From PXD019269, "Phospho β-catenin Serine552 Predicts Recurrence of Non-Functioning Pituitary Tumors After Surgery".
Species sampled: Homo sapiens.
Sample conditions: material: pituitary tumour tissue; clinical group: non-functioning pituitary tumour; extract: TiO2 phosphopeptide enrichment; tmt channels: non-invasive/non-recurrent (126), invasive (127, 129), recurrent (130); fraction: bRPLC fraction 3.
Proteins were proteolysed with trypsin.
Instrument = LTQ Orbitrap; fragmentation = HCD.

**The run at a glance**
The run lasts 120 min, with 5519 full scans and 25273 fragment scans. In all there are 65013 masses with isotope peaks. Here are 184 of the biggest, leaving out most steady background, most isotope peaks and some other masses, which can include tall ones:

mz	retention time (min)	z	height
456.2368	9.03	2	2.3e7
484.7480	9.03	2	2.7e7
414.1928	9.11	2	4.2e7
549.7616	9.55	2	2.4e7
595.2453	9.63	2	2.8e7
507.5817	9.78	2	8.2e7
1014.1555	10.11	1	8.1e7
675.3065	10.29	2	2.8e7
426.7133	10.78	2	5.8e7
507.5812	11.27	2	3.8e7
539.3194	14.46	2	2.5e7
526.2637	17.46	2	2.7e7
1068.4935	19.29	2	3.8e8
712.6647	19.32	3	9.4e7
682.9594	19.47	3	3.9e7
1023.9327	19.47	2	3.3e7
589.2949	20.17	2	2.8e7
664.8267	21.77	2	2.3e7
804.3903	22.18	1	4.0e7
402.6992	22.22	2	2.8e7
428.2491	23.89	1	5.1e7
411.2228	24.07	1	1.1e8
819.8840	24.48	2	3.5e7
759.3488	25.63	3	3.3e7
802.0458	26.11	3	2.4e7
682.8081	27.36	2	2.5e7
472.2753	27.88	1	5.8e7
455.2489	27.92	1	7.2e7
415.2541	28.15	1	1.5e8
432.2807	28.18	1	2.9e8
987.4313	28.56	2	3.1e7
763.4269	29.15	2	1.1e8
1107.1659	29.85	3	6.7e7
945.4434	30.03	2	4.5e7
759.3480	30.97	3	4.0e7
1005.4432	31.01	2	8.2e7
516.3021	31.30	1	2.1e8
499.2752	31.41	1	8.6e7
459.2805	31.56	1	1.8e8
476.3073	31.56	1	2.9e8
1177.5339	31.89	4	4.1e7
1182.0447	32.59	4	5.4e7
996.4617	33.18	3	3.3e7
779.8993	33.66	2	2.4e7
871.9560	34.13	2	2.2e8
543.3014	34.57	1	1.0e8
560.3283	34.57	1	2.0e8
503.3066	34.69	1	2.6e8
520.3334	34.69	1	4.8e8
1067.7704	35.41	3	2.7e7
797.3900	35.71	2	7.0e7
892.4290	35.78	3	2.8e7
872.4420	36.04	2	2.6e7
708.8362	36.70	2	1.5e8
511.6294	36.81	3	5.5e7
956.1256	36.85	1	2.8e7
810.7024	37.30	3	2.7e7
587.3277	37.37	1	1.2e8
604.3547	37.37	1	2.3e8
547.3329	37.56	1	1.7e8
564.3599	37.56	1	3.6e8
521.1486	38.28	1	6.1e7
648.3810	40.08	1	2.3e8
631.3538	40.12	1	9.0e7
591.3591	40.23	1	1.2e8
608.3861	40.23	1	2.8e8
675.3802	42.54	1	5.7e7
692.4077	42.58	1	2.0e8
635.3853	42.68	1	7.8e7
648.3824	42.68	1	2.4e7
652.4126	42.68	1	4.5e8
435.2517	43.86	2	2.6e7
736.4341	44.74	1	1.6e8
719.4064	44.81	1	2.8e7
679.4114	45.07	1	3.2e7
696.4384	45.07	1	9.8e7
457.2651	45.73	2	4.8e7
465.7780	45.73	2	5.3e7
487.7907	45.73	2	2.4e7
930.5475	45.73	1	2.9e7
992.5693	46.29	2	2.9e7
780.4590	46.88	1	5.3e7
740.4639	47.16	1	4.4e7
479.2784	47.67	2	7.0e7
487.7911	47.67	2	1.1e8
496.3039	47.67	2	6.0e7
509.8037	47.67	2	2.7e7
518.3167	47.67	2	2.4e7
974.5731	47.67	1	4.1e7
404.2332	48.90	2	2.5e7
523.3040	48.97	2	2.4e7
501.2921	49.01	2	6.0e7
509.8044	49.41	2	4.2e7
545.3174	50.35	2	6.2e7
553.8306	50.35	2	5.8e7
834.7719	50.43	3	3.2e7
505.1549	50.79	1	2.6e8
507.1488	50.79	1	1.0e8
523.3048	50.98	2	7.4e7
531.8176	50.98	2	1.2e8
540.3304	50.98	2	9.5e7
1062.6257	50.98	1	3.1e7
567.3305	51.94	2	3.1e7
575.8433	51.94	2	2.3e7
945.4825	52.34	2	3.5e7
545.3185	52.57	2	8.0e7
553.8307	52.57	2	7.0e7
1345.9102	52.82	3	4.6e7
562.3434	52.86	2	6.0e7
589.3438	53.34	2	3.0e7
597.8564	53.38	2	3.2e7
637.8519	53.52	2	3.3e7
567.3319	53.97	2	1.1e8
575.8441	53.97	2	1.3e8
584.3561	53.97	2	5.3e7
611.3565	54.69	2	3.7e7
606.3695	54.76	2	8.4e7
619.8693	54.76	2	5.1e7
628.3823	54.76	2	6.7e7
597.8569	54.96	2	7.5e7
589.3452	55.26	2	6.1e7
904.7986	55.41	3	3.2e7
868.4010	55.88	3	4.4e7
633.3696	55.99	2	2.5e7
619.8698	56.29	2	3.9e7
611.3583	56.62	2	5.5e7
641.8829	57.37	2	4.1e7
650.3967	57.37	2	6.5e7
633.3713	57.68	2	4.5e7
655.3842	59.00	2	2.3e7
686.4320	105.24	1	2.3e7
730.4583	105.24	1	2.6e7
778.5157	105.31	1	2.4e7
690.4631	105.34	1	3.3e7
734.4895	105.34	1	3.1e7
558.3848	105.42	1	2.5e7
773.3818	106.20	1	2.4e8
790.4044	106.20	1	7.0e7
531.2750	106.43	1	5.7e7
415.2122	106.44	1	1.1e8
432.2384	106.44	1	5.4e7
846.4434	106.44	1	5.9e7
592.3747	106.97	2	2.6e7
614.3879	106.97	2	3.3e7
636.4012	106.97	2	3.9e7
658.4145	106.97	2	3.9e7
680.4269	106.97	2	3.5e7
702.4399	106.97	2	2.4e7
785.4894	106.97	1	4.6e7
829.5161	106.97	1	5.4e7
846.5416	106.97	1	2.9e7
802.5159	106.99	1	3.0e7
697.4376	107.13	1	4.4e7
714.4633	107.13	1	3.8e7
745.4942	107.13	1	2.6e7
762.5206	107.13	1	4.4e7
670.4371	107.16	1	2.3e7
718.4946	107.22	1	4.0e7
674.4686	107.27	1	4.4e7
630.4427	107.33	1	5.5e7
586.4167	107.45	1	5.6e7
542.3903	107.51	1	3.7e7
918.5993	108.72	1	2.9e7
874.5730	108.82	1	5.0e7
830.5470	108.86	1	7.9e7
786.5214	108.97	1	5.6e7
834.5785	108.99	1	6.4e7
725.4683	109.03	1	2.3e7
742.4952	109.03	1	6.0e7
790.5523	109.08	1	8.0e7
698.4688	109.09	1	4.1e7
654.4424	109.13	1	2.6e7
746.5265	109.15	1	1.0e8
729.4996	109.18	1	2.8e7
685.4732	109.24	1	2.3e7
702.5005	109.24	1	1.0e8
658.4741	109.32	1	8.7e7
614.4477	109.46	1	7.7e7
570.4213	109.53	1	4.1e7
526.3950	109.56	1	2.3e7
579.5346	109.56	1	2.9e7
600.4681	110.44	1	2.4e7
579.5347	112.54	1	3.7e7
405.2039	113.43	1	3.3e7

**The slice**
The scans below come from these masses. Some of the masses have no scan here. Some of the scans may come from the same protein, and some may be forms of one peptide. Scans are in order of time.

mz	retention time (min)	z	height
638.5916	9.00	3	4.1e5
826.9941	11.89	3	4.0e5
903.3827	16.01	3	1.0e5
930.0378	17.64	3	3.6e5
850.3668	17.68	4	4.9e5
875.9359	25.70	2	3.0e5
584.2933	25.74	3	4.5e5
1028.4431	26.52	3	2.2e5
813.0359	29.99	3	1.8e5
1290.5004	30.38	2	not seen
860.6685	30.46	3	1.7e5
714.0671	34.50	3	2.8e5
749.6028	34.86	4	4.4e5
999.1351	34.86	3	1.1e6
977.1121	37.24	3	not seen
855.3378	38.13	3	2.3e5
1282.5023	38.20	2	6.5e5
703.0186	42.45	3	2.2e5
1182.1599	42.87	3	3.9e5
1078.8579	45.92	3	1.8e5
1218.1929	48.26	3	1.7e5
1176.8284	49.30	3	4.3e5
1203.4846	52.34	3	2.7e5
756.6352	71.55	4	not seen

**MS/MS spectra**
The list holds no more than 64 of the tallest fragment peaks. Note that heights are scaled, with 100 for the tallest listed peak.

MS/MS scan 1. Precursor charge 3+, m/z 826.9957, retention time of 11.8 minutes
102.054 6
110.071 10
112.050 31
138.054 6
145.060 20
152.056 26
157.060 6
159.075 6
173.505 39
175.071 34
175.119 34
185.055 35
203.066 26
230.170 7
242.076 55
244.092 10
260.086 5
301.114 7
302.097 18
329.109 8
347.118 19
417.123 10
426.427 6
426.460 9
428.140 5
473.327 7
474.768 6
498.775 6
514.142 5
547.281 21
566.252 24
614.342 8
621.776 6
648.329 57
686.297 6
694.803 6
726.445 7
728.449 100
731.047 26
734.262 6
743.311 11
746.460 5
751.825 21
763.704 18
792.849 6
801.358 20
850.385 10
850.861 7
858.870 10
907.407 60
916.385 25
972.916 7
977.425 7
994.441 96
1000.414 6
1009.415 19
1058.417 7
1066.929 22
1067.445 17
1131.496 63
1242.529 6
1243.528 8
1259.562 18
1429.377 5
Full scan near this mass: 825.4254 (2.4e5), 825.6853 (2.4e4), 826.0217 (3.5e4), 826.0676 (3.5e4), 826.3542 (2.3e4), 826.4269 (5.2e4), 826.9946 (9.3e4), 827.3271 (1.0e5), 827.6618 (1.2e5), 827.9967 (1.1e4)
Peak labels:
m/z 175.12: y1
m/z 547.28: y5
m/z 648.33: y6
m/z 850.39: y8
m/z 907.41: y9
m/z 994.44: y10
m/z 1131.50: y11
m/z 566.25: y11^2+
m/z 1259.56: y12
m/z 694.80: y13^2+
m/z 751.83: y14^2+
m/z 801.36: y15^2+
m/z 858.87: y16^2+
m/z 916.39: y17^2+
m/z 1009.42: y19^2+
m/z 1066.93: y20^2+
m/z 203.07: b2
m/z 260.09: b3
m/z 347.12: b4
m/z 1242.53: y12-NH3
m/z 743.31: y14-NH3^2+
m/z 792.85: y15-NH3^2+
m/z 1000.41: y19-H2O^2+
m/z 1058.42: y20-NH3^2+
m/z 185.06: b2-H2O
m/z 242.08: b3-H2O
m/z 329.11: b4-H2O
m/z 734.26: b14-H2O^2+
m/z 175.07: a2
m/z 145.06: SG internal
m/z 159.08: TG internal
m/z 244.09: NE internal
m/z 302.10: DGE internal
m/z 417.12: DGED internal
m/z 102.05: imm. E
m/z 110.07: imm. H
m/z 1243.53: y12-NH3 iso1
Candidate: DSGSDGEDDVNEQHSGSDTGSVER - confident

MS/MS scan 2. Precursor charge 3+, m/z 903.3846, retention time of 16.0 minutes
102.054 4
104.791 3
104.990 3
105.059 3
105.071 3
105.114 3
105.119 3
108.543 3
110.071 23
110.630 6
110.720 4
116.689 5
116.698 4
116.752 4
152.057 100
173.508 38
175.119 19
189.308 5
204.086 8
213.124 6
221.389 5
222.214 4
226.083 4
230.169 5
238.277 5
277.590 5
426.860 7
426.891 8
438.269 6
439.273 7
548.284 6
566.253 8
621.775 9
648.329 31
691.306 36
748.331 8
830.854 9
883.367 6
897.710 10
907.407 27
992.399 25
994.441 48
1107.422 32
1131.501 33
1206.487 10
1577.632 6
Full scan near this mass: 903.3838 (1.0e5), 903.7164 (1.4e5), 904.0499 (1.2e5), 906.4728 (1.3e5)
Compared with scan 1, this peptide measures about 229.17 Da heavier. The peaks in common include that scan's y1, y6, y9, y10, y11 and y11^2+.
Peak labels:
m/z 175.12: y1
m/z 648.33: y6
m/z 907.41: y9
m/z 994.44: y10
m/z 1131.50: y11
m/z 566.25: y11^2+
m/z 691.31: b5
m/z 748.33: b6
m/z 992.40: b8
m/z 1107.42: b9
m/z 1206.49: b10
m/z 1577.63: b13
m/z 621.78: y12-NH3^2+
m/z 897.71: p-NH3^3+
m/z 102.05: imm. E
m/z 110.07: imm. H
m/z 230.17: tag ion
Candidate: (+229.16)-DSGSDGEDDVNEQHSGSDTGSVER - fairly confident

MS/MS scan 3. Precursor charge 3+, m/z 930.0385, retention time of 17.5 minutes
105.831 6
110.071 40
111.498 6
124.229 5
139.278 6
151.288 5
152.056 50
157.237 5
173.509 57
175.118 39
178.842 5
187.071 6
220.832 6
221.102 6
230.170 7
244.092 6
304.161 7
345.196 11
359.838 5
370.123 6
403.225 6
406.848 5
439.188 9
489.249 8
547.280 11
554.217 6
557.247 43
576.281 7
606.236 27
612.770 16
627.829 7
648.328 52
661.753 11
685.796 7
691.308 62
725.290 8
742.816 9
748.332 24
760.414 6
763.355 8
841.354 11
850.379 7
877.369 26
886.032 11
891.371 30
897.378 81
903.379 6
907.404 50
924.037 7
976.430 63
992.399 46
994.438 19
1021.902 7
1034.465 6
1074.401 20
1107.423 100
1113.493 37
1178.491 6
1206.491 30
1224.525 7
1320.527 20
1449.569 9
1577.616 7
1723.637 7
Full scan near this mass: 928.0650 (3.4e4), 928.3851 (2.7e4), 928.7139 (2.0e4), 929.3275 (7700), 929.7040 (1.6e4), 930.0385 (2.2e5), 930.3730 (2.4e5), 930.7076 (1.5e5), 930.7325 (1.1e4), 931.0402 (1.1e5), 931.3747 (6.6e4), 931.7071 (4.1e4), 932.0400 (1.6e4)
Compared with scan 2, the neutral mass is about 79.96 Da heavier. Shared peaks include that scan's b5, b6, b8, b9, b10, y1, y6 and y9. Shifted by that mass, divided by the ion's charge: that scan's y10 to 1074.40, y11^2+ to 606.24.
Peak labels:
m/z 175.12: y1
m/z 304.16: y2
m/z 403.23: y3
m/z 547.28: y5
m/z 648.33: y6
m/z 763.36: y7
m/z 850.38: y8
m/z 907.40: y9
m/z 1074.40: y10
m/z 606.24: y11^2+
m/z 345.20: b1
m/z 489.25: b3
m/z 576.28: b4
m/z 691.31: b5
m/z 748.33: b6
m/z 877.37: b7
m/z 992.40: b8
m/z 1107.42: b9
m/z 1206.49: b10
m/z 1320.53: b11
m/z 1449.57: b12
m/z 976.43: y10-H3PO4
m/z 1113.49: y11-H3PO4
m/z 557.25: y11-H3PO4^2+
m/z 661.75: y12-NH3^2+
m/z 685.80: y13-H3PO4^2+
m/z 742.82: y14-H3PO4^2+
m/z 1021.90: b18-H3PO4^2+
m/z 1178.49: a10
m/z 897.38: p-H3PO4^3+
m/z 924.04: p-H2O^3+
m/z 187.07: GE internal
m/z 244.09: NE internal
m/z 110.07: imm. H
m/z 230.17: tag ion
Candidate: (+229.16)-DSGSDGEDDVNEQHS(+79.97)GSDTGSVER - confident

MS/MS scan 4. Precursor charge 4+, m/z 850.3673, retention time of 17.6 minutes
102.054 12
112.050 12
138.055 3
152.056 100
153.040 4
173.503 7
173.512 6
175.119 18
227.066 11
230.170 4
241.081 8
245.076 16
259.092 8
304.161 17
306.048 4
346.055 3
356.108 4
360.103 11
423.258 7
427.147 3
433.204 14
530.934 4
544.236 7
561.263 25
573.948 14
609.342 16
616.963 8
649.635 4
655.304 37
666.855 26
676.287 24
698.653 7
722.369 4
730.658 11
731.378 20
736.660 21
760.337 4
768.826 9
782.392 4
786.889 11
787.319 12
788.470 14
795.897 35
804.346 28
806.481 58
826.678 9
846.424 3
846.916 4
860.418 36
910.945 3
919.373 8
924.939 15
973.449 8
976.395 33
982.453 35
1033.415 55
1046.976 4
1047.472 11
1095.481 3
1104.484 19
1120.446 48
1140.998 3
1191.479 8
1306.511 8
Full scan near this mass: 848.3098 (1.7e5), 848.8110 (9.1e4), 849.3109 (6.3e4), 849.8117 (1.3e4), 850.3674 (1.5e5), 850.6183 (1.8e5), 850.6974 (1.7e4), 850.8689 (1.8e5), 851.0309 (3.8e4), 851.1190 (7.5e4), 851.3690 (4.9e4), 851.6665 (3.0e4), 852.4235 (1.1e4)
Peak labels:
m/z 175.12: y1
m/z 304.16: y2
m/z 433.20: y3
m/z 561.26: y4
m/z 676.29: y5
m/z 804.35: y6
m/z 919.37: y7
m/z 976.40: y8
m/z 1033.42: y9
m/z 1120.45: y10
m/z 1191.48: y11
m/z 1306.51: y12
m/z 609.34: b6^2+
m/z 666.86: b7^2+
m/z 731.38: b8^2+
m/z 795.90: b9^2+
m/z 530.93: b9^3+
m/z 860.42: b10^2+
m/z 573.95: b10^3+
m/z 924.94: b11^2+
m/z 616.96: b11^3+
m/z 982.45: b12^2+
m/z 655.30: b12^3+
m/z 1046.98: b13^2+
m/z 1104.48: b14^2+
m/z 736.66: b14^3+
m/z 760.34: b15^3+
m/z 544.24: y4-NH3
m/z 787.32: y6-NH3
m/z 722.37: b8-H2O^2+
m/z 786.89: b9-H2O^2+
m/z 973.45: b12-H2O^2+
m/z 1095.48: b14-H2O^2+
m/z 102.05: a1
m/z 227.07: ED-H2O internal
m/z 241.08: EE-H2O internal
m/z 245.08: ED internal
m/z 259.09: EE internal
m/z 360.10: EDD internal
m/z 230.17: tag ion
Candidate: EK(+229.16)EK(+229.16)EDDEEEEDEDASGGDQDQEER - confident

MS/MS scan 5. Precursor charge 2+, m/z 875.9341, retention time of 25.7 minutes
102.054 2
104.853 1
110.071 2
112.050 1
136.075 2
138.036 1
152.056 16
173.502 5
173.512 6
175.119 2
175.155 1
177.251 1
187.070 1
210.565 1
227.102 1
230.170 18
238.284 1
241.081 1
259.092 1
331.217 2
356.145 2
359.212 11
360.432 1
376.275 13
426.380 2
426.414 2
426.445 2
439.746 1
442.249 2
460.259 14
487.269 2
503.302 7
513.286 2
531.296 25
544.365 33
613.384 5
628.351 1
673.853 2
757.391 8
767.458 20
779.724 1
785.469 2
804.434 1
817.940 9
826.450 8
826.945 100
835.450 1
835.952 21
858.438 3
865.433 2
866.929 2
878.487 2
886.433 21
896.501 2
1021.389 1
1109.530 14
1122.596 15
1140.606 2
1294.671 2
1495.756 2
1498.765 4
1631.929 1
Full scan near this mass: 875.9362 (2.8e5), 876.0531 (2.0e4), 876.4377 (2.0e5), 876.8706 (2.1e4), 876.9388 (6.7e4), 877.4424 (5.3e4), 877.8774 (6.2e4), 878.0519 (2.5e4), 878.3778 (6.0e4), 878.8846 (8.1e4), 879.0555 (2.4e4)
Peak labels:
m/z 376.28: y1
m/z 544.37: y3
m/z 865.43: y6
m/z 359.21: b1
m/z 460.26: b2
m/z 531.30: b3
m/z 628.35: b4
m/z 757.39: b5
m/z 886.43: b6
m/z 613.38: y4-H3PO4
m/z 767.46: y6-H3PO4
m/z 896.50: y7-H3PO4
m/z 1122.60: y9-H3PO4
m/z 1294.67: y11-H3PO4
m/z 442.25: b2-H2O
m/z 513.29: b3-H2O
m/z 1109.53: b9-H3PO4
m/z 331.22: a1
m/z 503.30: a3
m/z 858.44: a6
m/z 826.95: p-H3PO4^2+
m/z 866.93: p-H2O^2+
m/z 227.10: PE internal
m/z 241.08: EE-H2O internal
m/z 259.09: EE internal
m/z 356.15: PEE internal
m/z 102.05: imm. E
m/z 230.17: tag ion
Candidate: (+229.16)-ETAPEEPGS(+79.97)PAK(+229.16) - confident

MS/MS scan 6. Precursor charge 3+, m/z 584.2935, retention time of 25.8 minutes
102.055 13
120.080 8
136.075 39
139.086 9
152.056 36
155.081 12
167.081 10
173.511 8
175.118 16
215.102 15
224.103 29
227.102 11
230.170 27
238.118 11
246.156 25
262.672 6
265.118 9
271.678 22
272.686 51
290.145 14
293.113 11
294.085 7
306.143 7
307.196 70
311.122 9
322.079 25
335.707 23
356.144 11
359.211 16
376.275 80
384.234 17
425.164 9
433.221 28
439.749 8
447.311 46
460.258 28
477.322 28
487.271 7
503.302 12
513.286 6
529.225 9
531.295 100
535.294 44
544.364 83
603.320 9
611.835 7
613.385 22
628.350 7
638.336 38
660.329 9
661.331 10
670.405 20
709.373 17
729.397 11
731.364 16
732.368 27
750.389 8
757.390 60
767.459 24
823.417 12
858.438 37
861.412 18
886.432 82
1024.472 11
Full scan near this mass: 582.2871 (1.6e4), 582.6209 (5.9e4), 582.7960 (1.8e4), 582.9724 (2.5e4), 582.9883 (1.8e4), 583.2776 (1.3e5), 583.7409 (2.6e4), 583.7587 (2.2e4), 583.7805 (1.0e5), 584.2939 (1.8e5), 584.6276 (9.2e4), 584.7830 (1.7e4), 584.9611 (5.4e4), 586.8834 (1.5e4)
Same neutral mass as scan 5, in a different charge state and at about the same time. Shared peaks include that scan's b1, b2, b3, b4, b5, b6, y1 and y3.
Peak labels:
m/z 376.28: y1
m/z 447.31: y2
m/z 544.36: y3
m/z 272.69: y3^2+
m/z 433.22: y6^2+
m/z 359.21: b1
m/z 460.26: b2
m/z 531.30: b3
m/z 628.35: b4
m/z 757.39: b5
m/z 886.43: b6
m/z 613.39: y4-H3PO4
m/z 307.20: y4-H3PO4^2+
m/z 670.41: y5-H3PO4
m/z 335.71: y5-H3PO4^2+
m/z 767.46: y6-H3PO4
m/z 384.23: y6-H3PO4^2+
m/z 513.29: b3-H2O
m/z 503.30: a3
m/z 729.40: a5
m/z 858.44: a6
m/z 155.08: PG internal
m/z 227.10: PE internal
m/z 322.08: PGS(+79.97) internal
m/z 356.14: PEE internal
m/z 102.06: imm. E
m/z 230.17: tag ion
Candidate: (+229.16)-ETAPEEPGS(+79.97)PAK(+229.16) - confident

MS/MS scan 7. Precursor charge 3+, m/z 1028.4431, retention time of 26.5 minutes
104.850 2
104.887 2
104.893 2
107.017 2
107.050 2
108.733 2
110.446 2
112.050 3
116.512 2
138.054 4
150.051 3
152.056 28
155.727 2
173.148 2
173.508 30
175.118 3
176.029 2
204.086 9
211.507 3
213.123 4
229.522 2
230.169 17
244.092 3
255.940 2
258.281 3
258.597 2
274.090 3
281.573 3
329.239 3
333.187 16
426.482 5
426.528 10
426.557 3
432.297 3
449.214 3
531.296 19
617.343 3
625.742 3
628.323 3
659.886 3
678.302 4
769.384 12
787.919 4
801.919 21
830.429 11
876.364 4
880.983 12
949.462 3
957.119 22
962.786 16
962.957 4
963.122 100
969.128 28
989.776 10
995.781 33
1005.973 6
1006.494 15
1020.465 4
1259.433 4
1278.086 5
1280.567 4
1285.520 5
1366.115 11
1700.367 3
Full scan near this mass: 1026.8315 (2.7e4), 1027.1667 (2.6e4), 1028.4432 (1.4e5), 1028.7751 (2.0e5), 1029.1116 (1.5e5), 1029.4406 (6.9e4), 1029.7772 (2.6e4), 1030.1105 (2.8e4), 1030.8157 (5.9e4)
Peak labels:
m/z 175.12: y1
m/z 333.19: y3
m/z 678.30: y6
m/z 329.24: b1
m/z 531.30: b3
m/z 1020.47: b8
m/z 801.92: b11^2+
m/z 830.43: b12^2+
m/z 876.36: y8-H3PO4
m/z 1006.49: b16-H3PO4^2+
m/z 995.78: p-H3PO4^3+
m/z 230.17: tag ion
Candidate: (+229.16)-VSDSESEGPQK(+229.16)GPAS(+79.97)DS(+79.97)ETEDASR - fairly confident

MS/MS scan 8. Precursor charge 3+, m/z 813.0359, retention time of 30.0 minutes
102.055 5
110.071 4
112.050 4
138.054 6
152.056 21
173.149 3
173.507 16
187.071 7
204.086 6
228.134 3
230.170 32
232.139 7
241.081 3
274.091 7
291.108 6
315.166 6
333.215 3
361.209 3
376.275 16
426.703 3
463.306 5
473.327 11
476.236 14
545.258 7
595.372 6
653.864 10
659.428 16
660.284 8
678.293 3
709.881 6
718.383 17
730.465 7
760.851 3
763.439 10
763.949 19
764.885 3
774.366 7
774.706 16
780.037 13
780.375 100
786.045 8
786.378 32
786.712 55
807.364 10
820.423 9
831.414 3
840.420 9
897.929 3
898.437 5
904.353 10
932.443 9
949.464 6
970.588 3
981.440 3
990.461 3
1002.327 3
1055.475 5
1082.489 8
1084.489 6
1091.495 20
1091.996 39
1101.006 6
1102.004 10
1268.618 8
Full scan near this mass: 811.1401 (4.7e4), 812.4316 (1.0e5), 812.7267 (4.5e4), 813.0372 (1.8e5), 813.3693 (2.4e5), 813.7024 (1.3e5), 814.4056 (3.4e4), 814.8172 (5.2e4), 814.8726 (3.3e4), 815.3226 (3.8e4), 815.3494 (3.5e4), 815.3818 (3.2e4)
Peak labels:
m/z 376.28: y1
m/z 820.42: y5
m/z 949.46: y6
m/z 653.86: y7^2+
m/z 718.38: y8^2+
m/z 840.42: y10^2+
m/z 897.93: y11^2+
m/z 981.44: y12^2+
m/z 361.21: b1
m/z 476.24: b2
m/z 1002.33: b6
m/z 932.44: y6-NH3
m/z 831.41: y10-H2O^2+
m/z 545.26: b3-H3PO4
m/z 660.28: b4-H3PO4
m/z 904.35: b6-H3PO4
m/z 333.22: a1
m/z 780.38: p-H3PO4^3+
m/z 807.36: p-NH3^3+
m/z 102.06: imm. E
m/z 230.17: tag ion
m/z 898.44: y11^2+ iso1
Candidate: (+229.16)-MDS(+79.97)DEDEK(+229.16)EGEEEK(+229.16) - confident

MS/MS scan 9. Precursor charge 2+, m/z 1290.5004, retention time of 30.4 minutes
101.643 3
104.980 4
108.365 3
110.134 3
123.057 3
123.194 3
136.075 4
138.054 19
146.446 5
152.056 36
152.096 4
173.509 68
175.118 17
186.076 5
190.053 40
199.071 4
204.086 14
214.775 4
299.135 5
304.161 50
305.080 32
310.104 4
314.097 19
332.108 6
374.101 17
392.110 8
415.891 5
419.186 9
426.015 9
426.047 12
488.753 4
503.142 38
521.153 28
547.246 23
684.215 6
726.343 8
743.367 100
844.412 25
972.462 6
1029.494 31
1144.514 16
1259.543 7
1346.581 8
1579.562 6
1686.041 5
Peak labels:
m/z 175.12: y1
m/z 304.16: y2
m/z 419.19: y3
m/z 547.25: y4
m/z 743.37: y6
m/z 844.41: y7
m/z 972.46: y9
m/z 1029.49: y10
m/z 1144.51: y11
m/z 1259.54: y12
m/z 1346.58: y13
m/z 190.05: b1
m/z 305.08: b2
m/z 392.11: b3
m/z 521.15: b4
m/z 684.22: b5
m/z 726.34: y6-NH3
m/z 374.10: b3-H2O
m/z 503.14: b4-H2O
m/z 314.10: DSE-H2O internal
m/z 332.11: DSE internal
m/z 136.08: imm. Y
Candidate: (+42.01)-M(+15.99)DSEYYSGDQSDDGGATPVQDER - confident

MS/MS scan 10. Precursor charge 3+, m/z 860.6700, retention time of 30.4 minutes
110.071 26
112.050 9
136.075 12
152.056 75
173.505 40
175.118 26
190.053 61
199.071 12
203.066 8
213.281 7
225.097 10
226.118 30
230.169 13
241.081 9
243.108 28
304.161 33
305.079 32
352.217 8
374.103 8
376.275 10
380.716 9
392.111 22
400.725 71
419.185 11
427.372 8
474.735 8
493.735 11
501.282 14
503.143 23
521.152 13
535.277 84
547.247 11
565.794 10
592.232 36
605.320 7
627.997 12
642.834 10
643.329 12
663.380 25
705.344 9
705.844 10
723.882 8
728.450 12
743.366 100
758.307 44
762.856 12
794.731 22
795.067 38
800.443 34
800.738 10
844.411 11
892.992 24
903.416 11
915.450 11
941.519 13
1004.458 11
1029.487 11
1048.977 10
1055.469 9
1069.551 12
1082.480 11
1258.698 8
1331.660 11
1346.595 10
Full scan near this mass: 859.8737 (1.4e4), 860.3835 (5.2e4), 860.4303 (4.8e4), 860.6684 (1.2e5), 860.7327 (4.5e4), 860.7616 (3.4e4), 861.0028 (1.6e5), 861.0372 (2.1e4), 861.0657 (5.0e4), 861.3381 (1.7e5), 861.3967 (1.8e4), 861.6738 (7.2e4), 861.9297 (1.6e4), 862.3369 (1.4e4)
The same neutral mass as scan 9, at another charge and at about the same time. Shared peaks include that scan's b4, y1, y2, y3, y4, y6, y7 and y10.
Peak labels:
m/z 175.12: y1
m/z 304.16: y2
m/z 419.19: y3
m/z 547.25: y4
m/z 743.37: y6
m/z 844.41: y7
m/z 915.45: y8
m/z 1029.49: y10
m/z 190.05: b1
m/z 305.08: b2
m/z 392.11: b3
m/z 521.15: b4
m/z 241.08: b2-CH4SO
m/z 374.10: b3-H2O
m/z 503.14: b4-H2O
m/z 136.08: imm. Y
Candidate: (+42.01)-M(+15.99)DSEYYSGDQSDDGGATPVQDER - confident

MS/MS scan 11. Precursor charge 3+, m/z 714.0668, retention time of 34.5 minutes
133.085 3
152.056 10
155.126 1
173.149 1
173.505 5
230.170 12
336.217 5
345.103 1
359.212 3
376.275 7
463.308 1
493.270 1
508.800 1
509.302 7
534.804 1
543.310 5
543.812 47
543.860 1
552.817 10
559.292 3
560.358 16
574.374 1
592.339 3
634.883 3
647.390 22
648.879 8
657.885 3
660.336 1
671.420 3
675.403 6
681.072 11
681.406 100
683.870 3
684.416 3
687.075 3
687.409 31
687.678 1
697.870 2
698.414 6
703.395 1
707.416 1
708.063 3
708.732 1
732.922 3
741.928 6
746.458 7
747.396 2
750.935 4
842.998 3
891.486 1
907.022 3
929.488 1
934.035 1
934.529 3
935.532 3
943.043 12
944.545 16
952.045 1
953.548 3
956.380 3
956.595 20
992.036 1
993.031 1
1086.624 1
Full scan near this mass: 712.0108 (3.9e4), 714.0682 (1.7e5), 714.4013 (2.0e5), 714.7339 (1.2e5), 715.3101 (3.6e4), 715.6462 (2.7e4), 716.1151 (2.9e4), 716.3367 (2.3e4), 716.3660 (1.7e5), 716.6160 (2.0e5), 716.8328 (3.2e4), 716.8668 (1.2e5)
Peak labels:
m/z 376.28: y1
m/z 463.31: y2
m/z 560.36: y3
m/z 647.39: y4
m/z 746.46: y5
m/z 956.60: y7
m/z 891.49: y12^2+
m/z 359.21: b1
m/z 559.29: b3
m/z 660.34: b4
m/z 509.30: b5^2+
m/z 697.87: b8^2+
m/z 747.40: b9^2+
m/z 1086.62: b6-H3PO4
m/z 543.81: b6-H3PO4^2+
m/z 592.34: b7-H3PO4^2+
m/z 648.88: b8-H3PO4^2+
m/z 698.41: b9-H3PO4^2+
m/z 741.93: b10-H3PO4^2+
m/z 681.41: p-H3PO4^3+
m/z 708.06: p-H2O^3+
m/z 230.17: tag ion
Candidate: (+229.16)-EAETK(+229.16)S(+79.97)PLVSPSK(+229.16) - confident

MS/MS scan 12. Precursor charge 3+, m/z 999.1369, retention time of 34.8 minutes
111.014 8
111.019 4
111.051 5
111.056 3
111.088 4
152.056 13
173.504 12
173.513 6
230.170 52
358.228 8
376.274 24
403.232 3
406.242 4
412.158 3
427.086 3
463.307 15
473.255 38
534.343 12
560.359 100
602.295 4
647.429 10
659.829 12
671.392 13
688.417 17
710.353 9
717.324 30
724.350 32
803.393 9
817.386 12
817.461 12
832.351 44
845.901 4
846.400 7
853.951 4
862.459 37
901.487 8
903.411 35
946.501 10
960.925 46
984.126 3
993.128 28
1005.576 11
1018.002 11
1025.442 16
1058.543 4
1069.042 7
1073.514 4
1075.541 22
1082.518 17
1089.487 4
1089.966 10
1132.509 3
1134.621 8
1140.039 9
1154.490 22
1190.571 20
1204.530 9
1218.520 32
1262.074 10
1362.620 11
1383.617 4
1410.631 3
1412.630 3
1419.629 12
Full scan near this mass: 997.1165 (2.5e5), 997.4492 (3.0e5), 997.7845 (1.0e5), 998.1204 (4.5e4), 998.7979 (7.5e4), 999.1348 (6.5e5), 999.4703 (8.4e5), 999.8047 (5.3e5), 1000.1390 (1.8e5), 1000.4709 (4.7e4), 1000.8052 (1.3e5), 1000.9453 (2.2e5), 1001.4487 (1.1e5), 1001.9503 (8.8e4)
Peak labels:
m/z 376.27: y1
m/z 463.31: y2
m/z 560.36: y3
m/z 688.42: y4
m/z 817.46: y5
m/z 946.50: y6
m/z 1075.54: y7
m/z 1190.57: y8
m/z 1362.62: y10
m/z 1018.00: y13^2+
m/z 1082.52: y14^2+
m/z 1140.04: y15^2+
m/z 1262.07: y17^2+
m/z 358.23: b2
m/z 473.26: b3
m/z 602.30: b4
m/z 717.32: b5
m/z 832.35: b6
m/z 659.83: b8^2+
m/z 724.35: b9^2+
m/z 817.39: b10^2+
m/z 845.90: b11^2+
m/z 903.41: b12^2+
m/z 960.93: b13^2+
m/z 1025.44: b14^2+
m/z 1089.97: b15^2+
m/z 1154.49: b16^2+
m/z 1218.52: b17^2+
m/z 671.39: y4-NH3
m/z 1073.51: y14-H2O^2+
m/z 993.13: p-H2O^3+
m/z 230.17: tag ion
m/z 846.40: b11^2+ iso1
Candidate: (+229.16)-GADEDDEK(+229.16)EWGDDEEEQPSK(+229.16) - confident

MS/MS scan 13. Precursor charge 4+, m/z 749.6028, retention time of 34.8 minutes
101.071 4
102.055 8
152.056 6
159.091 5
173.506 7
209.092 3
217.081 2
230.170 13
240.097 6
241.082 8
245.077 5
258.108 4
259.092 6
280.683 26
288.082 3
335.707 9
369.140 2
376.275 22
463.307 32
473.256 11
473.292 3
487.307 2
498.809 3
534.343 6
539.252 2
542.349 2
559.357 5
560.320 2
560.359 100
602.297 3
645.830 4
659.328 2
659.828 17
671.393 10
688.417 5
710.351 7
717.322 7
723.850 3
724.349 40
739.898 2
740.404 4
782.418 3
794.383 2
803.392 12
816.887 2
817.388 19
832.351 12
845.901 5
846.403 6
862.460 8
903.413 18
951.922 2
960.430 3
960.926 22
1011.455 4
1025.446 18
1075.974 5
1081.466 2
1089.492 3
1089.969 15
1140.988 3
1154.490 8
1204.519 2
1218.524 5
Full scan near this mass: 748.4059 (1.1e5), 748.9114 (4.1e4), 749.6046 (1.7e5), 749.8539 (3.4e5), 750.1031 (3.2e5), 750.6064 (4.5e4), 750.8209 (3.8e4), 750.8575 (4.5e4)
Same neutral mass as scan 12, in a different charge state and at about the same time. The peaks in common include scan 12's b14^2+, b15^2+, b16^2+, b17^2+, y1, y2, y3 and y4.
Peak labels:
m/z 376.28: y1
m/z 463.31: y2
m/z 560.36: y3
m/z 280.68: y3^2+
m/z 688.42: y4
m/z 473.26: b3
m/z 602.30: b4
m/z 717.32: b5
m/z 832.35: b6
m/z 659.83: b8^2+
m/z 724.35: b9^2+
m/z 817.39: b10^2+
m/z 845.90: b11^2+
m/z 903.41: b12^2+
m/z 960.93: b13^2+
m/z 1025.45: b14^2+
m/z 1089.97: b15^2+
m/z 1154.49: b16^2+
m/z 1218.52: b17^2+
m/z 542.35: y3-H2O
m/z 671.39: y4-NH3
m/z 335.71: y4-H2O^2+
m/z 951.92: b13-H2O^2+
m/z 217.08: DE-CO internal
m/z 240.10: EQ-H2O internal
m/z 241.08: EE-H2O internal
m/z 245.08: DE internal
m/z 258.11: EQ internal
m/z 259.09: EE internal
m/z 288.08: GDD internal
m/z 487.31: EK(+229.16) internal
m/z 101.07: imm. Q
m/z 102.06: imm. E
m/z 159.09: imm. W
m/z 230.17: tag ion
m/z 846.40: b11^2+ iso1
Candidate: (+229.16)-GADEDDEK(+229.16)EWGDDEEEQPSK(+229.16) - confident

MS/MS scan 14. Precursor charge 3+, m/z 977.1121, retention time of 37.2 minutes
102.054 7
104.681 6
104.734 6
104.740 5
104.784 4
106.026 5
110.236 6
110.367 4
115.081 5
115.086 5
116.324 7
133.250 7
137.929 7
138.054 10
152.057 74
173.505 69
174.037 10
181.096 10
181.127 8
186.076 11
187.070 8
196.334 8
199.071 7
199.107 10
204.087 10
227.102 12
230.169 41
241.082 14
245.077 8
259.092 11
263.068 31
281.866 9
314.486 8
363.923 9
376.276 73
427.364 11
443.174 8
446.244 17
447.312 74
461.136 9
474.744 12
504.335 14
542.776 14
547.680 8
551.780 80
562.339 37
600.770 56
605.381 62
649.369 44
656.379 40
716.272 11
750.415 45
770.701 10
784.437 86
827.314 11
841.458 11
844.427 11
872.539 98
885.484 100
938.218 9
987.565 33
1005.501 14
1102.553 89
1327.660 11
Peak labels:
m/z 376.28: y1
m/z 447.31: y2
m/z 562.34: y3
m/z 649.37: y4
m/z 750.42: y5
m/z 600.77: y9^2+
m/z 446.24: b2
m/z 656.38: b4
m/z 784.44: b5
m/z 885.48: b6
m/z 1327.66: b10
m/z 474.74: y7-H3PO4^2+
m/z 1005.50: y8-H3PO4
m/z 1102.55: y9-H3PO4
m/z 551.78: y9-H3PO4^2+
m/z 181.10: TP-H2O internal
m/z 187.07: DA internal
m/z 199.11: TP internal
m/z 227.10: EP internal
m/z 241.08: EE-H2O internal
m/z 245.08: ED internal
m/z 259.09: EE internal
m/z 443.17: PTED internal
m/z 102.05: imm. E
m/z 230.17: tag ion
Candidate: (+229.16)-ESPLQTPTEDGSEEPGS(+79.97)ETSDAK(+229.16) - confident

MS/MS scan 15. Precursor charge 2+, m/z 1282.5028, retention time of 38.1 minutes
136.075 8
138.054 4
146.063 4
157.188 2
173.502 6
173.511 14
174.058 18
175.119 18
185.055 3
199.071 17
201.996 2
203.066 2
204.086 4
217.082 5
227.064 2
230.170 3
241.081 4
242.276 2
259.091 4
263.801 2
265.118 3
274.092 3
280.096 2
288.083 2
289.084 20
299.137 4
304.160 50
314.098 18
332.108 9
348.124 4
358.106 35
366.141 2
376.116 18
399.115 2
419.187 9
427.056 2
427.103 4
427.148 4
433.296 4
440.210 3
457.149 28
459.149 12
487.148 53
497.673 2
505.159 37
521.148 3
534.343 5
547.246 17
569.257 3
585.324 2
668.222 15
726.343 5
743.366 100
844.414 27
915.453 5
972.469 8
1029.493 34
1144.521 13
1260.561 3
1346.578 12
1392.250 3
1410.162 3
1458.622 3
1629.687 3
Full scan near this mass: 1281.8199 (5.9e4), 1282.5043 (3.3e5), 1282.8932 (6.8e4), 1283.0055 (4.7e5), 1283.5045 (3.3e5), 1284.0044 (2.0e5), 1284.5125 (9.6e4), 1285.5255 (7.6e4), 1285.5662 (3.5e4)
Compared with scan 9, the neutral mass is about 16.00 Da lighter. Shared peaks include that scan's y3, y4, y6, y7, y9, y10, y11 and y13. Shifted by that mass: scan 9's b1 to 174.06, b2 to 289.08, b3 to 376.12, b4 to 505.16, b5 to 668.22.
Peak labels:
m/z 175.12: y1
m/z 304.16: y2
m/z 419.19: y3
m/z 547.25: y4
m/z 743.37: y6
m/z 844.41: y7
m/z 915.45: y8
m/z 972.47: y9
m/z 1029.49: y10
m/z 1144.52: y11
m/z 1346.58: y13
m/z 174.06: b1
m/z 289.08: b2
m/z 376.12: b3
m/z 505.16: b4
m/z 668.22: b5
m/z 726.34: y6-NH3
m/z 358.11: b3-H2O
m/z 487.15: b4-H2O
m/z 146.06: a1
m/z 348.12: a3
m/z 185.06: DS-H2O internal
m/z 199.07: SE-H2O internal
m/z 203.07: DS internal
m/z 217.08: SE internal
m/z 288.08: DDG internal
m/z 314.10: DSE-H2O internal
m/z 332.11: DSE internal
m/z 440.21: PVQD internal
m/z 569.26: PVQDE internal
m/z 136.08: imm. Y
Candidate: (+42.01)-MDSEYYSGDQSDDGGATPVQDER - confident

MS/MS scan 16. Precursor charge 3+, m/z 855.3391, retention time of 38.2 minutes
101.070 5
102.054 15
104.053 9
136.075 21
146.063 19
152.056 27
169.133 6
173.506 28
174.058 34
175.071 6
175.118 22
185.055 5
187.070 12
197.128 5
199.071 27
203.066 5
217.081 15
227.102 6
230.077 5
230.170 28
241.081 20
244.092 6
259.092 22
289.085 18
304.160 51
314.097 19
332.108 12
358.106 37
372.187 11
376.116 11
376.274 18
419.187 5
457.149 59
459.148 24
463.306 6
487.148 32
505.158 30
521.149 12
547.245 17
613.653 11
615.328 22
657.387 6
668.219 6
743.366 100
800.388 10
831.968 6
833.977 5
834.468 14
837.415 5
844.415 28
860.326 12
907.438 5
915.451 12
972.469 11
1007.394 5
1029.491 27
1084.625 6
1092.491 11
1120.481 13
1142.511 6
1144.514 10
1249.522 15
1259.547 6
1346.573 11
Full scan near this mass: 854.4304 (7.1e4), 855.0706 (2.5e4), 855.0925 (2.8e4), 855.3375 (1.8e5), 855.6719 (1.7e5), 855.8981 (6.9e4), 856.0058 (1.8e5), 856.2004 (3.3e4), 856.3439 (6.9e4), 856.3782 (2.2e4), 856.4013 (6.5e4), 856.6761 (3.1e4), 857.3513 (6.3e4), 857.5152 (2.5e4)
The same neutral mass as scan 15, at another charge and at about the same time. Recurring here: that scan's y4, y6, y7, y8, y9, y10, y11 and y13.
Peak labels:
m/z 175.12: y1
m/z 304.16: y2
m/z 419.19: y3
m/z 547.25: y4
m/z 743.37: y6
m/z 372.19: y6^2+
m/z 844.42: y7
m/z 915.45: y8
m/z 972.47: y9
m/z 1029.49: y10
m/z 1144.51: y11
m/z 1259.55: y12
m/z 1346.57: y13
m/z 174.06: b1
m/z 289.09: b2
m/z 376.12: b3
m/z 505.16: b4
m/z 668.22: b5
m/z 358.11: b3-H2O
m/z 487.15: b4-H2O
m/z 146.06: a1
m/z 169.13: PV-CO internal
m/z 175.07: DS-CO internal
m/z 185.06: DS-H2O internal
m/z 197.13: PV internal
m/z 199.07: SE-H2O internal
m/z 203.07: DS internal
m/z 217.08: SE internal
m/z 230.08: DGG internal
m/z 244.09: DQ internal
m/z 314.10: DSE-H2O internal
m/z 332.11: DSE internal
m/z 101.07: imm. Q
m/z 102.05: imm. E
m/z 104.05: imm. M
m/z 136.08: imm. Y
Candidate: (+42.01)-MDSEYYSGDQSDDGGATPVQDER - confident

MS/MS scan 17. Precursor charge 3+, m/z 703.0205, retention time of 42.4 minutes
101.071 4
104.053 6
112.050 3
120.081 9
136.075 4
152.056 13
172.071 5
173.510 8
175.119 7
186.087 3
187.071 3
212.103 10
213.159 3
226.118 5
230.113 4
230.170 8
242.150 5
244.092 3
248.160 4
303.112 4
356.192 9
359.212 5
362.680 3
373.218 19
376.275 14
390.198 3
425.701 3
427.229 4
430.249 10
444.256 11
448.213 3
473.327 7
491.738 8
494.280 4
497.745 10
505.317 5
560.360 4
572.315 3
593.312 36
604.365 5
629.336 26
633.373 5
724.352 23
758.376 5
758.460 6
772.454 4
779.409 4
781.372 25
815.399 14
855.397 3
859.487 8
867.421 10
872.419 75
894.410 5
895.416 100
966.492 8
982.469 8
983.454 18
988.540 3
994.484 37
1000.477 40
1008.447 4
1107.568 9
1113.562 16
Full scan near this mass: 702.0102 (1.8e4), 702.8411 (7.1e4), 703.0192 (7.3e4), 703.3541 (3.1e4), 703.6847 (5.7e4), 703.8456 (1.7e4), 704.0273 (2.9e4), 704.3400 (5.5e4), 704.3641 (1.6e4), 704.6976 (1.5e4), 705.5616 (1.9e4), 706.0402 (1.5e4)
Peak labels:
m/z 175.12: y1
m/z 373.22: y3
m/z 444.26: y4
m/z 572.32: y5
m/z 629.34: y6
m/z 758.38: y7
m/z 815.40: y8
m/z 872.42: y9
m/z 1000.48: y10
m/z 1113.56: y11
m/z 359.21: b1
m/z 430.25: b2
m/z 593.31: b3
m/z 724.35: b4
m/z 781.37: b5
m/z 895.42: b6
m/z 994.48: b7
m/z 1107.57: b8
m/z 356.19: y3-NH3
m/z 427.23: y4-NH3
m/z 855.40: y9-NH3
m/z 982.47: y10-H2O
m/z 983.45: y10-NH3
m/z 491.74: y10-H2O^2+
m/z 867.42: a6
m/z 966.49: a7
m/z 172.07: GN internal
m/z 186.09: QG internal
m/z 187.07: GE internal
m/z 213.16: VL internal
m/z 242.15: LQ internal
m/z 244.09: GGE internal
m/z 303.11: MGN internal
m/z 101.07: imm. Q
m/z 104.05: imm. M
m/z 136.08: imm. Y
m/z 230.17: tag ion
Candidate: (+229.16)-EAYMGNVLQGGEGQAPTR - confident

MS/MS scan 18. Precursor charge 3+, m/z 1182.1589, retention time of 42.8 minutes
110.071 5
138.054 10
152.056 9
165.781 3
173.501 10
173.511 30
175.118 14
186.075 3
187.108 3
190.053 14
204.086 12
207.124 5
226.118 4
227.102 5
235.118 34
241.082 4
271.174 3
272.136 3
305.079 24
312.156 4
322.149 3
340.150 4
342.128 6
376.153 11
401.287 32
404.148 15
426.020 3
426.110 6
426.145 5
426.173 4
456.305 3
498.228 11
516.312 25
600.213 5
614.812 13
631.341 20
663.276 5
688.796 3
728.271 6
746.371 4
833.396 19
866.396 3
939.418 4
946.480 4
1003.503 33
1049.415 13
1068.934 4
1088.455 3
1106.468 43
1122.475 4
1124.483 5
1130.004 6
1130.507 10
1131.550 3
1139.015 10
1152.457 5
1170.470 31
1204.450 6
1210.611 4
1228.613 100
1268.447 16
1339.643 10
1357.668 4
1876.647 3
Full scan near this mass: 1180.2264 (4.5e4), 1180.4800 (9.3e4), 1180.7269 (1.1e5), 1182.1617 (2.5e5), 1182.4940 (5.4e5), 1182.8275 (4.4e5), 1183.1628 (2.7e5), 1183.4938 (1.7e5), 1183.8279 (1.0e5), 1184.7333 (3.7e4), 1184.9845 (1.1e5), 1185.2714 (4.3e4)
Peak labels:
m/z 175.12: y1
m/z 401.29: y3
m/z 516.31: y4
m/z 631.34: y5
m/z 746.37: y6
m/z 833.40: y7
m/z 946.48: y8
m/z 1003.50: y9
m/z 1228.61: y11
m/z 614.81: y11^2+
m/z 1139.02: y20^2+
m/z 190.05: b1
m/z 305.08: b2
m/z 404.15: b3
m/z 1268.45: b10
m/z 271.17: y2-NH3
m/z 1210.61: y11-H2O
m/z 1339.64: y12-NH3
m/z 1130.00: y20-H2O^2+
m/z 1130.51: y20-NH3^2+
m/z 241.08: b2-CH4SO
m/z 340.15: b3-CH4SO
m/z 1170.47: b10-H3PO4
m/z 1204.45: b10-CH4SO
m/z 376.15: a3
m/z 207.12: PH-CO internal
m/z 226.12: QP internal
m/z 227.10: PE internal
m/z 235.12: PH internal
m/z 272.14: RD internal
m/z 322.15: PHS internal
m/z 342.13: PED internal
m/z 498.23: PERD internal
m/z 600.21: PEDEE internal
m/z 663.28: PHSPED internal
m/z 728.27: PEDEEQ internal
m/z 110.07: imm. H
Candidate: (+42.01)-M(+15.99)DVAES(+79.97)PERDPHSPEDEEQPQGLSDDDILR - fairly confident

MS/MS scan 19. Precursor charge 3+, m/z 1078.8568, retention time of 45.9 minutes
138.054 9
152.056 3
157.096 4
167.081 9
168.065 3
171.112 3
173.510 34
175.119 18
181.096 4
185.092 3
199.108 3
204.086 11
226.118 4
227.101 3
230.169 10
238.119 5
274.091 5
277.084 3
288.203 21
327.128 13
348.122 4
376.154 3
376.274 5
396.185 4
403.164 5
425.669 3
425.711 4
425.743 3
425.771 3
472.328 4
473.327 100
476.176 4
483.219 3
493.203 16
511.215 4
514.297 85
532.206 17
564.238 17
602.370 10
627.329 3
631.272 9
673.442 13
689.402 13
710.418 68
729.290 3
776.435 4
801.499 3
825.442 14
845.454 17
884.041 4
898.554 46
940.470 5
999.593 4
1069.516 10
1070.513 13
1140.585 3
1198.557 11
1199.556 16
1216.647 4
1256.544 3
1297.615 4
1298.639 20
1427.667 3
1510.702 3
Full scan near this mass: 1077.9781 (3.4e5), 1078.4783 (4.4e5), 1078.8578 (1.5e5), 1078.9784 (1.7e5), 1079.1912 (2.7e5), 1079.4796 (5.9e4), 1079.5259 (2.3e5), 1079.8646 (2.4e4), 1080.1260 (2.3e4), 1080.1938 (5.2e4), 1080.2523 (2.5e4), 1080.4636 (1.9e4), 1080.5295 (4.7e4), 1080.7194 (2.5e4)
Peak labels:
m/z 376.27: y1
m/z 473.33: y2
m/z 673.44: y4
m/z 801.50: y5
m/z 898.55: y6
m/z 999.59: y7
m/z 1216.65: y9
m/z 602.37: b4
m/z 689.40: b5
m/z 776.44: b6
m/z 1256.54: b10
m/z 845.45: b7-H3PO4
m/z 230.17: tag ion
Candidate: (+229.16)-TASISSS(+79.97)PSEGTPTVGSYGC(+57.02)TPQSLPK(+229.16) - leaning

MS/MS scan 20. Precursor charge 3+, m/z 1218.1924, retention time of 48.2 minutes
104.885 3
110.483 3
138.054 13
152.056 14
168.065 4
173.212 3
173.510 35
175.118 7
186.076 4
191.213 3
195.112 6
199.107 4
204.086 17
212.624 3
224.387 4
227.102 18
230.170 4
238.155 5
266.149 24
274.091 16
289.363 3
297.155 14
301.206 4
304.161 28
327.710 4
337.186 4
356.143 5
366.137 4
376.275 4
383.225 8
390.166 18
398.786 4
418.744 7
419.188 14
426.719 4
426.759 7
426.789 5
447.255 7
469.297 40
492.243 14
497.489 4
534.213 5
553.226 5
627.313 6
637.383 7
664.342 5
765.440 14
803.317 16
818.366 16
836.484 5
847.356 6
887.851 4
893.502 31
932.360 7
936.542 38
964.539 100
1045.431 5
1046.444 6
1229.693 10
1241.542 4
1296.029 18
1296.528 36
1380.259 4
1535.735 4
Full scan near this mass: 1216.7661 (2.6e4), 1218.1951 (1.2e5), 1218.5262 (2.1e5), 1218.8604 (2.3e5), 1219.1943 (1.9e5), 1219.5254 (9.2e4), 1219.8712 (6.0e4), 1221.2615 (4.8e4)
Peak labels:
m/z 175.12: y1
m/z 304.16: y2
m/z 419.19: y3
m/z 534.21: y4
m/z 301.21: b1
m/z 469.30: b3
m/z 637.38: b5
m/z 765.44: b6
m/z 836.48: b7
m/z 893.50: b8
m/z 964.54: b9
m/z 1229.69: b12
m/z 803.32: y7-H3PO4
m/z 932.36: y8-H3PO4
m/z 1045.43: y9-H3PO4
m/z 1296.03: y22-H3PO4^2+
m/z 936.54: a9
m/z 195.11: PP internal
m/z 199.11: PE-CO internal
m/z 227.10: PE internal
m/z 266.15: PAP internal
m/z 297.16: PAQ internal
m/z 337.19: PAPA internal
m/z 356.14: PEE internal
m/z 390.17: PEY internal
m/z 492.24: PPAPE internal
m/z 553.23: PEYY internal
m/z 230.17: tag ion
m/z 1296.53: y22-H3PO4^2+ iso1
Candidate: (+229.16)-APAPAQAGAPPAPEYYPEEDEELES(+79.97)AEDDER - confident

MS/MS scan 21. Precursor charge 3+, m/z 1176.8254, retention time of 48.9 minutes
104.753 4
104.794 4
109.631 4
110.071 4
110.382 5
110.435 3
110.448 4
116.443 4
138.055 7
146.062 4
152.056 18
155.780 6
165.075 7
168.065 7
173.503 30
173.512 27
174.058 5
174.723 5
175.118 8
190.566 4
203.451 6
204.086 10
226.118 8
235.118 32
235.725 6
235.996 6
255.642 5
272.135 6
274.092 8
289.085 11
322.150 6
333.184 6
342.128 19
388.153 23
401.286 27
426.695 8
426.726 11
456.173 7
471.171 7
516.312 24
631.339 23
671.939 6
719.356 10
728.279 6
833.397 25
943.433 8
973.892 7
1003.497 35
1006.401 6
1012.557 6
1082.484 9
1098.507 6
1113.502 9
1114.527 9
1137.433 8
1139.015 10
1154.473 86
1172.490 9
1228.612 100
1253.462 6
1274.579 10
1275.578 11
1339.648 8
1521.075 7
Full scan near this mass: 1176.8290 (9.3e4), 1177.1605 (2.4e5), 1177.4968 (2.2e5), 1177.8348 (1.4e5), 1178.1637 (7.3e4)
Relative to scan 18, this peptide measures about 16.00 Da lighter. Shared peaks include that scan's y1, y3, y4, y5, y7, y9, y11 and y20^2+. Shifted by that mass: that scan's b1 to 174.06, b2 to 289.09, b3 to 388.15.
Peak labels:
m/z 175.12: y1
m/z 401.29: y3
m/z 516.31: y4
m/z 631.34: y5
m/z 833.40: y7
m/z 1003.50: y9
m/z 1228.61: y11
m/z 1139.02: y20^2+
m/z 1274.58: y22^2+
m/z 174.06: b1
m/z 289.09: b2
m/z 388.15: b3
m/z 1137.43: b9
m/z 1114.53: y10-NH3
m/z 1339.65: y12-NH3
m/z 1154.47: b10-H3PO4
m/z 146.06: a1
m/z 226.12: QP internal
m/z 235.12: PH internal
m/z 272.14: RD internal
m/z 322.15: PHS internal
m/z 342.13: PED internal
m/z 471.17: PEDE internal
m/z 110.07: imm. H
Candidate: (+42.01)-MDVAES(+79.97)PERDPHSPEDEEQPQGLSDDDILR - fairly confident

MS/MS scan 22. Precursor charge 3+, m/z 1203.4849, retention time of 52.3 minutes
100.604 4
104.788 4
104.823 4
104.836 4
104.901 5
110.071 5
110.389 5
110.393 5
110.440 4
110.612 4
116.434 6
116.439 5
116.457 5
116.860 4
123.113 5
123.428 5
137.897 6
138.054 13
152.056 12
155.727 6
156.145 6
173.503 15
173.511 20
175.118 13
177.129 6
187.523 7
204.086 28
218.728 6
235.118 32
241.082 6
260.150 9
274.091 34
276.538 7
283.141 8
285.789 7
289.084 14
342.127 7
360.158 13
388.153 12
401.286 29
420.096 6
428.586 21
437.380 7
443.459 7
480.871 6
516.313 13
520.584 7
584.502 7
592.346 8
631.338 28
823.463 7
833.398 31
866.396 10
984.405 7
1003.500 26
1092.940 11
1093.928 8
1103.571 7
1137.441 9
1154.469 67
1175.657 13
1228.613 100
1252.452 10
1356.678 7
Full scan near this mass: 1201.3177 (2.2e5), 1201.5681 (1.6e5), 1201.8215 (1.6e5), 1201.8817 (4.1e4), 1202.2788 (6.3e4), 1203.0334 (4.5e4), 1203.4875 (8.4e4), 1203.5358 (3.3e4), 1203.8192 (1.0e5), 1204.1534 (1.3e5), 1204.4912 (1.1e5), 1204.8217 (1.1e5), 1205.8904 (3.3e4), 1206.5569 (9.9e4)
Against scan 21, the neutral mass is about 79.98 Da heavier. Recurring here: scan 21's b3, y1, y3, y4, y5, y7, y9 and y11.
Peak labels:
m/z 175.12: y1
m/z 401.29: y3
m/z 516.31: y4
m/z 631.34: y5
m/z 833.40: y7
m/z 1003.50: y9
m/z 1228.61: y11
m/z 1356.68: y12
m/z 289.08: b2
m/z 388.15: b3
m/z 1252.45: b10
m/z 1154.47: b10-H3PO4
m/z 360.16: a3
m/z 235.12: PH internal
m/z 283.14: PQG internal
m/z 342.13: PED internal
m/z 110.07: imm. H
Candidate: (+42.01)-MDVAES(+79.97)PERDPHS(+79.97)PEDEEQPQGLSDDDILR - fairly confident

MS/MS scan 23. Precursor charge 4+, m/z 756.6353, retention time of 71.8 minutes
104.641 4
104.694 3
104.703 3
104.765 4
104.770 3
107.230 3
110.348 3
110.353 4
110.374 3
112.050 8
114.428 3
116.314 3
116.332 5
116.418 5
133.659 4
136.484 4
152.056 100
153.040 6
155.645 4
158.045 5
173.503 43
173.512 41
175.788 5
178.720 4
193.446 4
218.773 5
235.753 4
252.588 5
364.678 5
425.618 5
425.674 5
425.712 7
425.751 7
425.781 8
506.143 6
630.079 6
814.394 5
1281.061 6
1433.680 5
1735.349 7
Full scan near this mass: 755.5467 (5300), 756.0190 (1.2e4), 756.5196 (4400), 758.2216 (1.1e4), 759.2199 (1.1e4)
Peak labels: no ion series assigned
Candidate: no peptide assigned

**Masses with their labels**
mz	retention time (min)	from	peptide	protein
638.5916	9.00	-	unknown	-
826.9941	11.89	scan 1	DSGSDGEDDVNEQHSGSDTGSVER	IWS1
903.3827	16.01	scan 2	(+229.16)-DSGSDGEDDVNEQHSGSDTGSVER	IWS1
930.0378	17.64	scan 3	(+229.16)-DSGSDGEDDVNEQHS(+79.97)GSDTGSVER	IWS1
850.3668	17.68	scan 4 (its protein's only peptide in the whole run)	EK(+229.16)EK(+229.16)EDDEEEEDEDASGGDQDQEER	RAD21 (rests on one peptide)
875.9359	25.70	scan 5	(+229.16)-ETAPEEPGS(+79.97)PAK(+229.16)	ADD2
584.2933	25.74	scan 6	(+229.16)-ETAPEEPGS(+79.97)PAK(+229.16)	ADD2
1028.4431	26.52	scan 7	(+229.16)-VSDSESEGPQK(+229.16)GPAS(+79.97)DS(+79.97)ETEDASR	IWS1
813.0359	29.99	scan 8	(+229.16)-MDS(+79.97)DEDEK(+229.16)EGEEEK(+229.16)	IWS1
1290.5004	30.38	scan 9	(+42.01)-M(+15.99)DSEYYSGDQSDDGGATPVQDER	IWS1
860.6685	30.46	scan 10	(+42.01)-M(+15.99)DSEYYSGDQSDDGGATPVQDER	IWS1
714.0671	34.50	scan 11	(+229.16)-EAETK(+229.16)S(+79.97)PLVSPSK(+229.16)	ADD2
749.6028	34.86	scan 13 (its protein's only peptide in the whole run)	(+229.16)-GADEDDEK(+229.16)EWGDDEEEQPSK(+229.16)	SART3 (rests on one peptide)
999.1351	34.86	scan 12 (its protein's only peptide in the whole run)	(+229.16)-GADEDDEK(+229.16)EWGDDEEEQPSK(+229.16)	SART3 (rests on one peptide)
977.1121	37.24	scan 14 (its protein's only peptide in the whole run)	(+229.16)-ESPLQTPTEDGSEEPGS(+79.97)ETSDAK(+229.16)	MAPT (rests on one peptide)
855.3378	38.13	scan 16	(+42.01)-MDSEYYSGDQSDDGGATPVQDER	IWS1
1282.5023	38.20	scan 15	(+42.01)-MDSEYYSGDQSDDGGATPVQDER	IWS1
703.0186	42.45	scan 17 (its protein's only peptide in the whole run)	(+229.16)-EAYMGNVLQGGEGQAPTR	ACAT1 (rests on one peptide)
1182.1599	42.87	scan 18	(+42.01)-M(+15.99)DVAES(+79.97)PERDPHSPEDEEQPQGLSDDDILR	ZC3H18
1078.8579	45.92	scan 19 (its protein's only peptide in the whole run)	(+229.16)-TASISSS(+79.97)PSEGTPTVGSYGC(+57.02)TPQSLPK(+229.16) (uncertain)	LARP1, if the peptide is right (rests on one peptide)
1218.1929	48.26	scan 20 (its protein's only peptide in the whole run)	(+229.16)-APAPAQAGAPPAPEYYPEEDEELES(+79.97)AEDDER	SUDS3 (rests on one peptide)
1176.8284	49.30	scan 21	(+42.01)-MDVAES(+79.97)PERDPHSPEDEEQPQGLSDDDILR	ZC3H18
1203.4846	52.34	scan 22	(+42.01)-MDVAES(+79.97)PERDPHS(+79.97)PEDEEQPQGLSDDDILR	ZC3H18
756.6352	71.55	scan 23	unknown	-

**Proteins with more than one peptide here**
- Scans 1, 2, 3, 7, 8, 9, 10, 15 and 16: 4 peptides of Protein IWS1 homolog (IWS1, Q96ST2). These scans cover residues 1-47, 299-322 and 375-388 of its 819 residues.
- Scans 5, 6 and 11: 2 peptides of Beta-adducin (ADD2, P35612). These scans cover residues 584-595 and 608-620 of its 726 residues.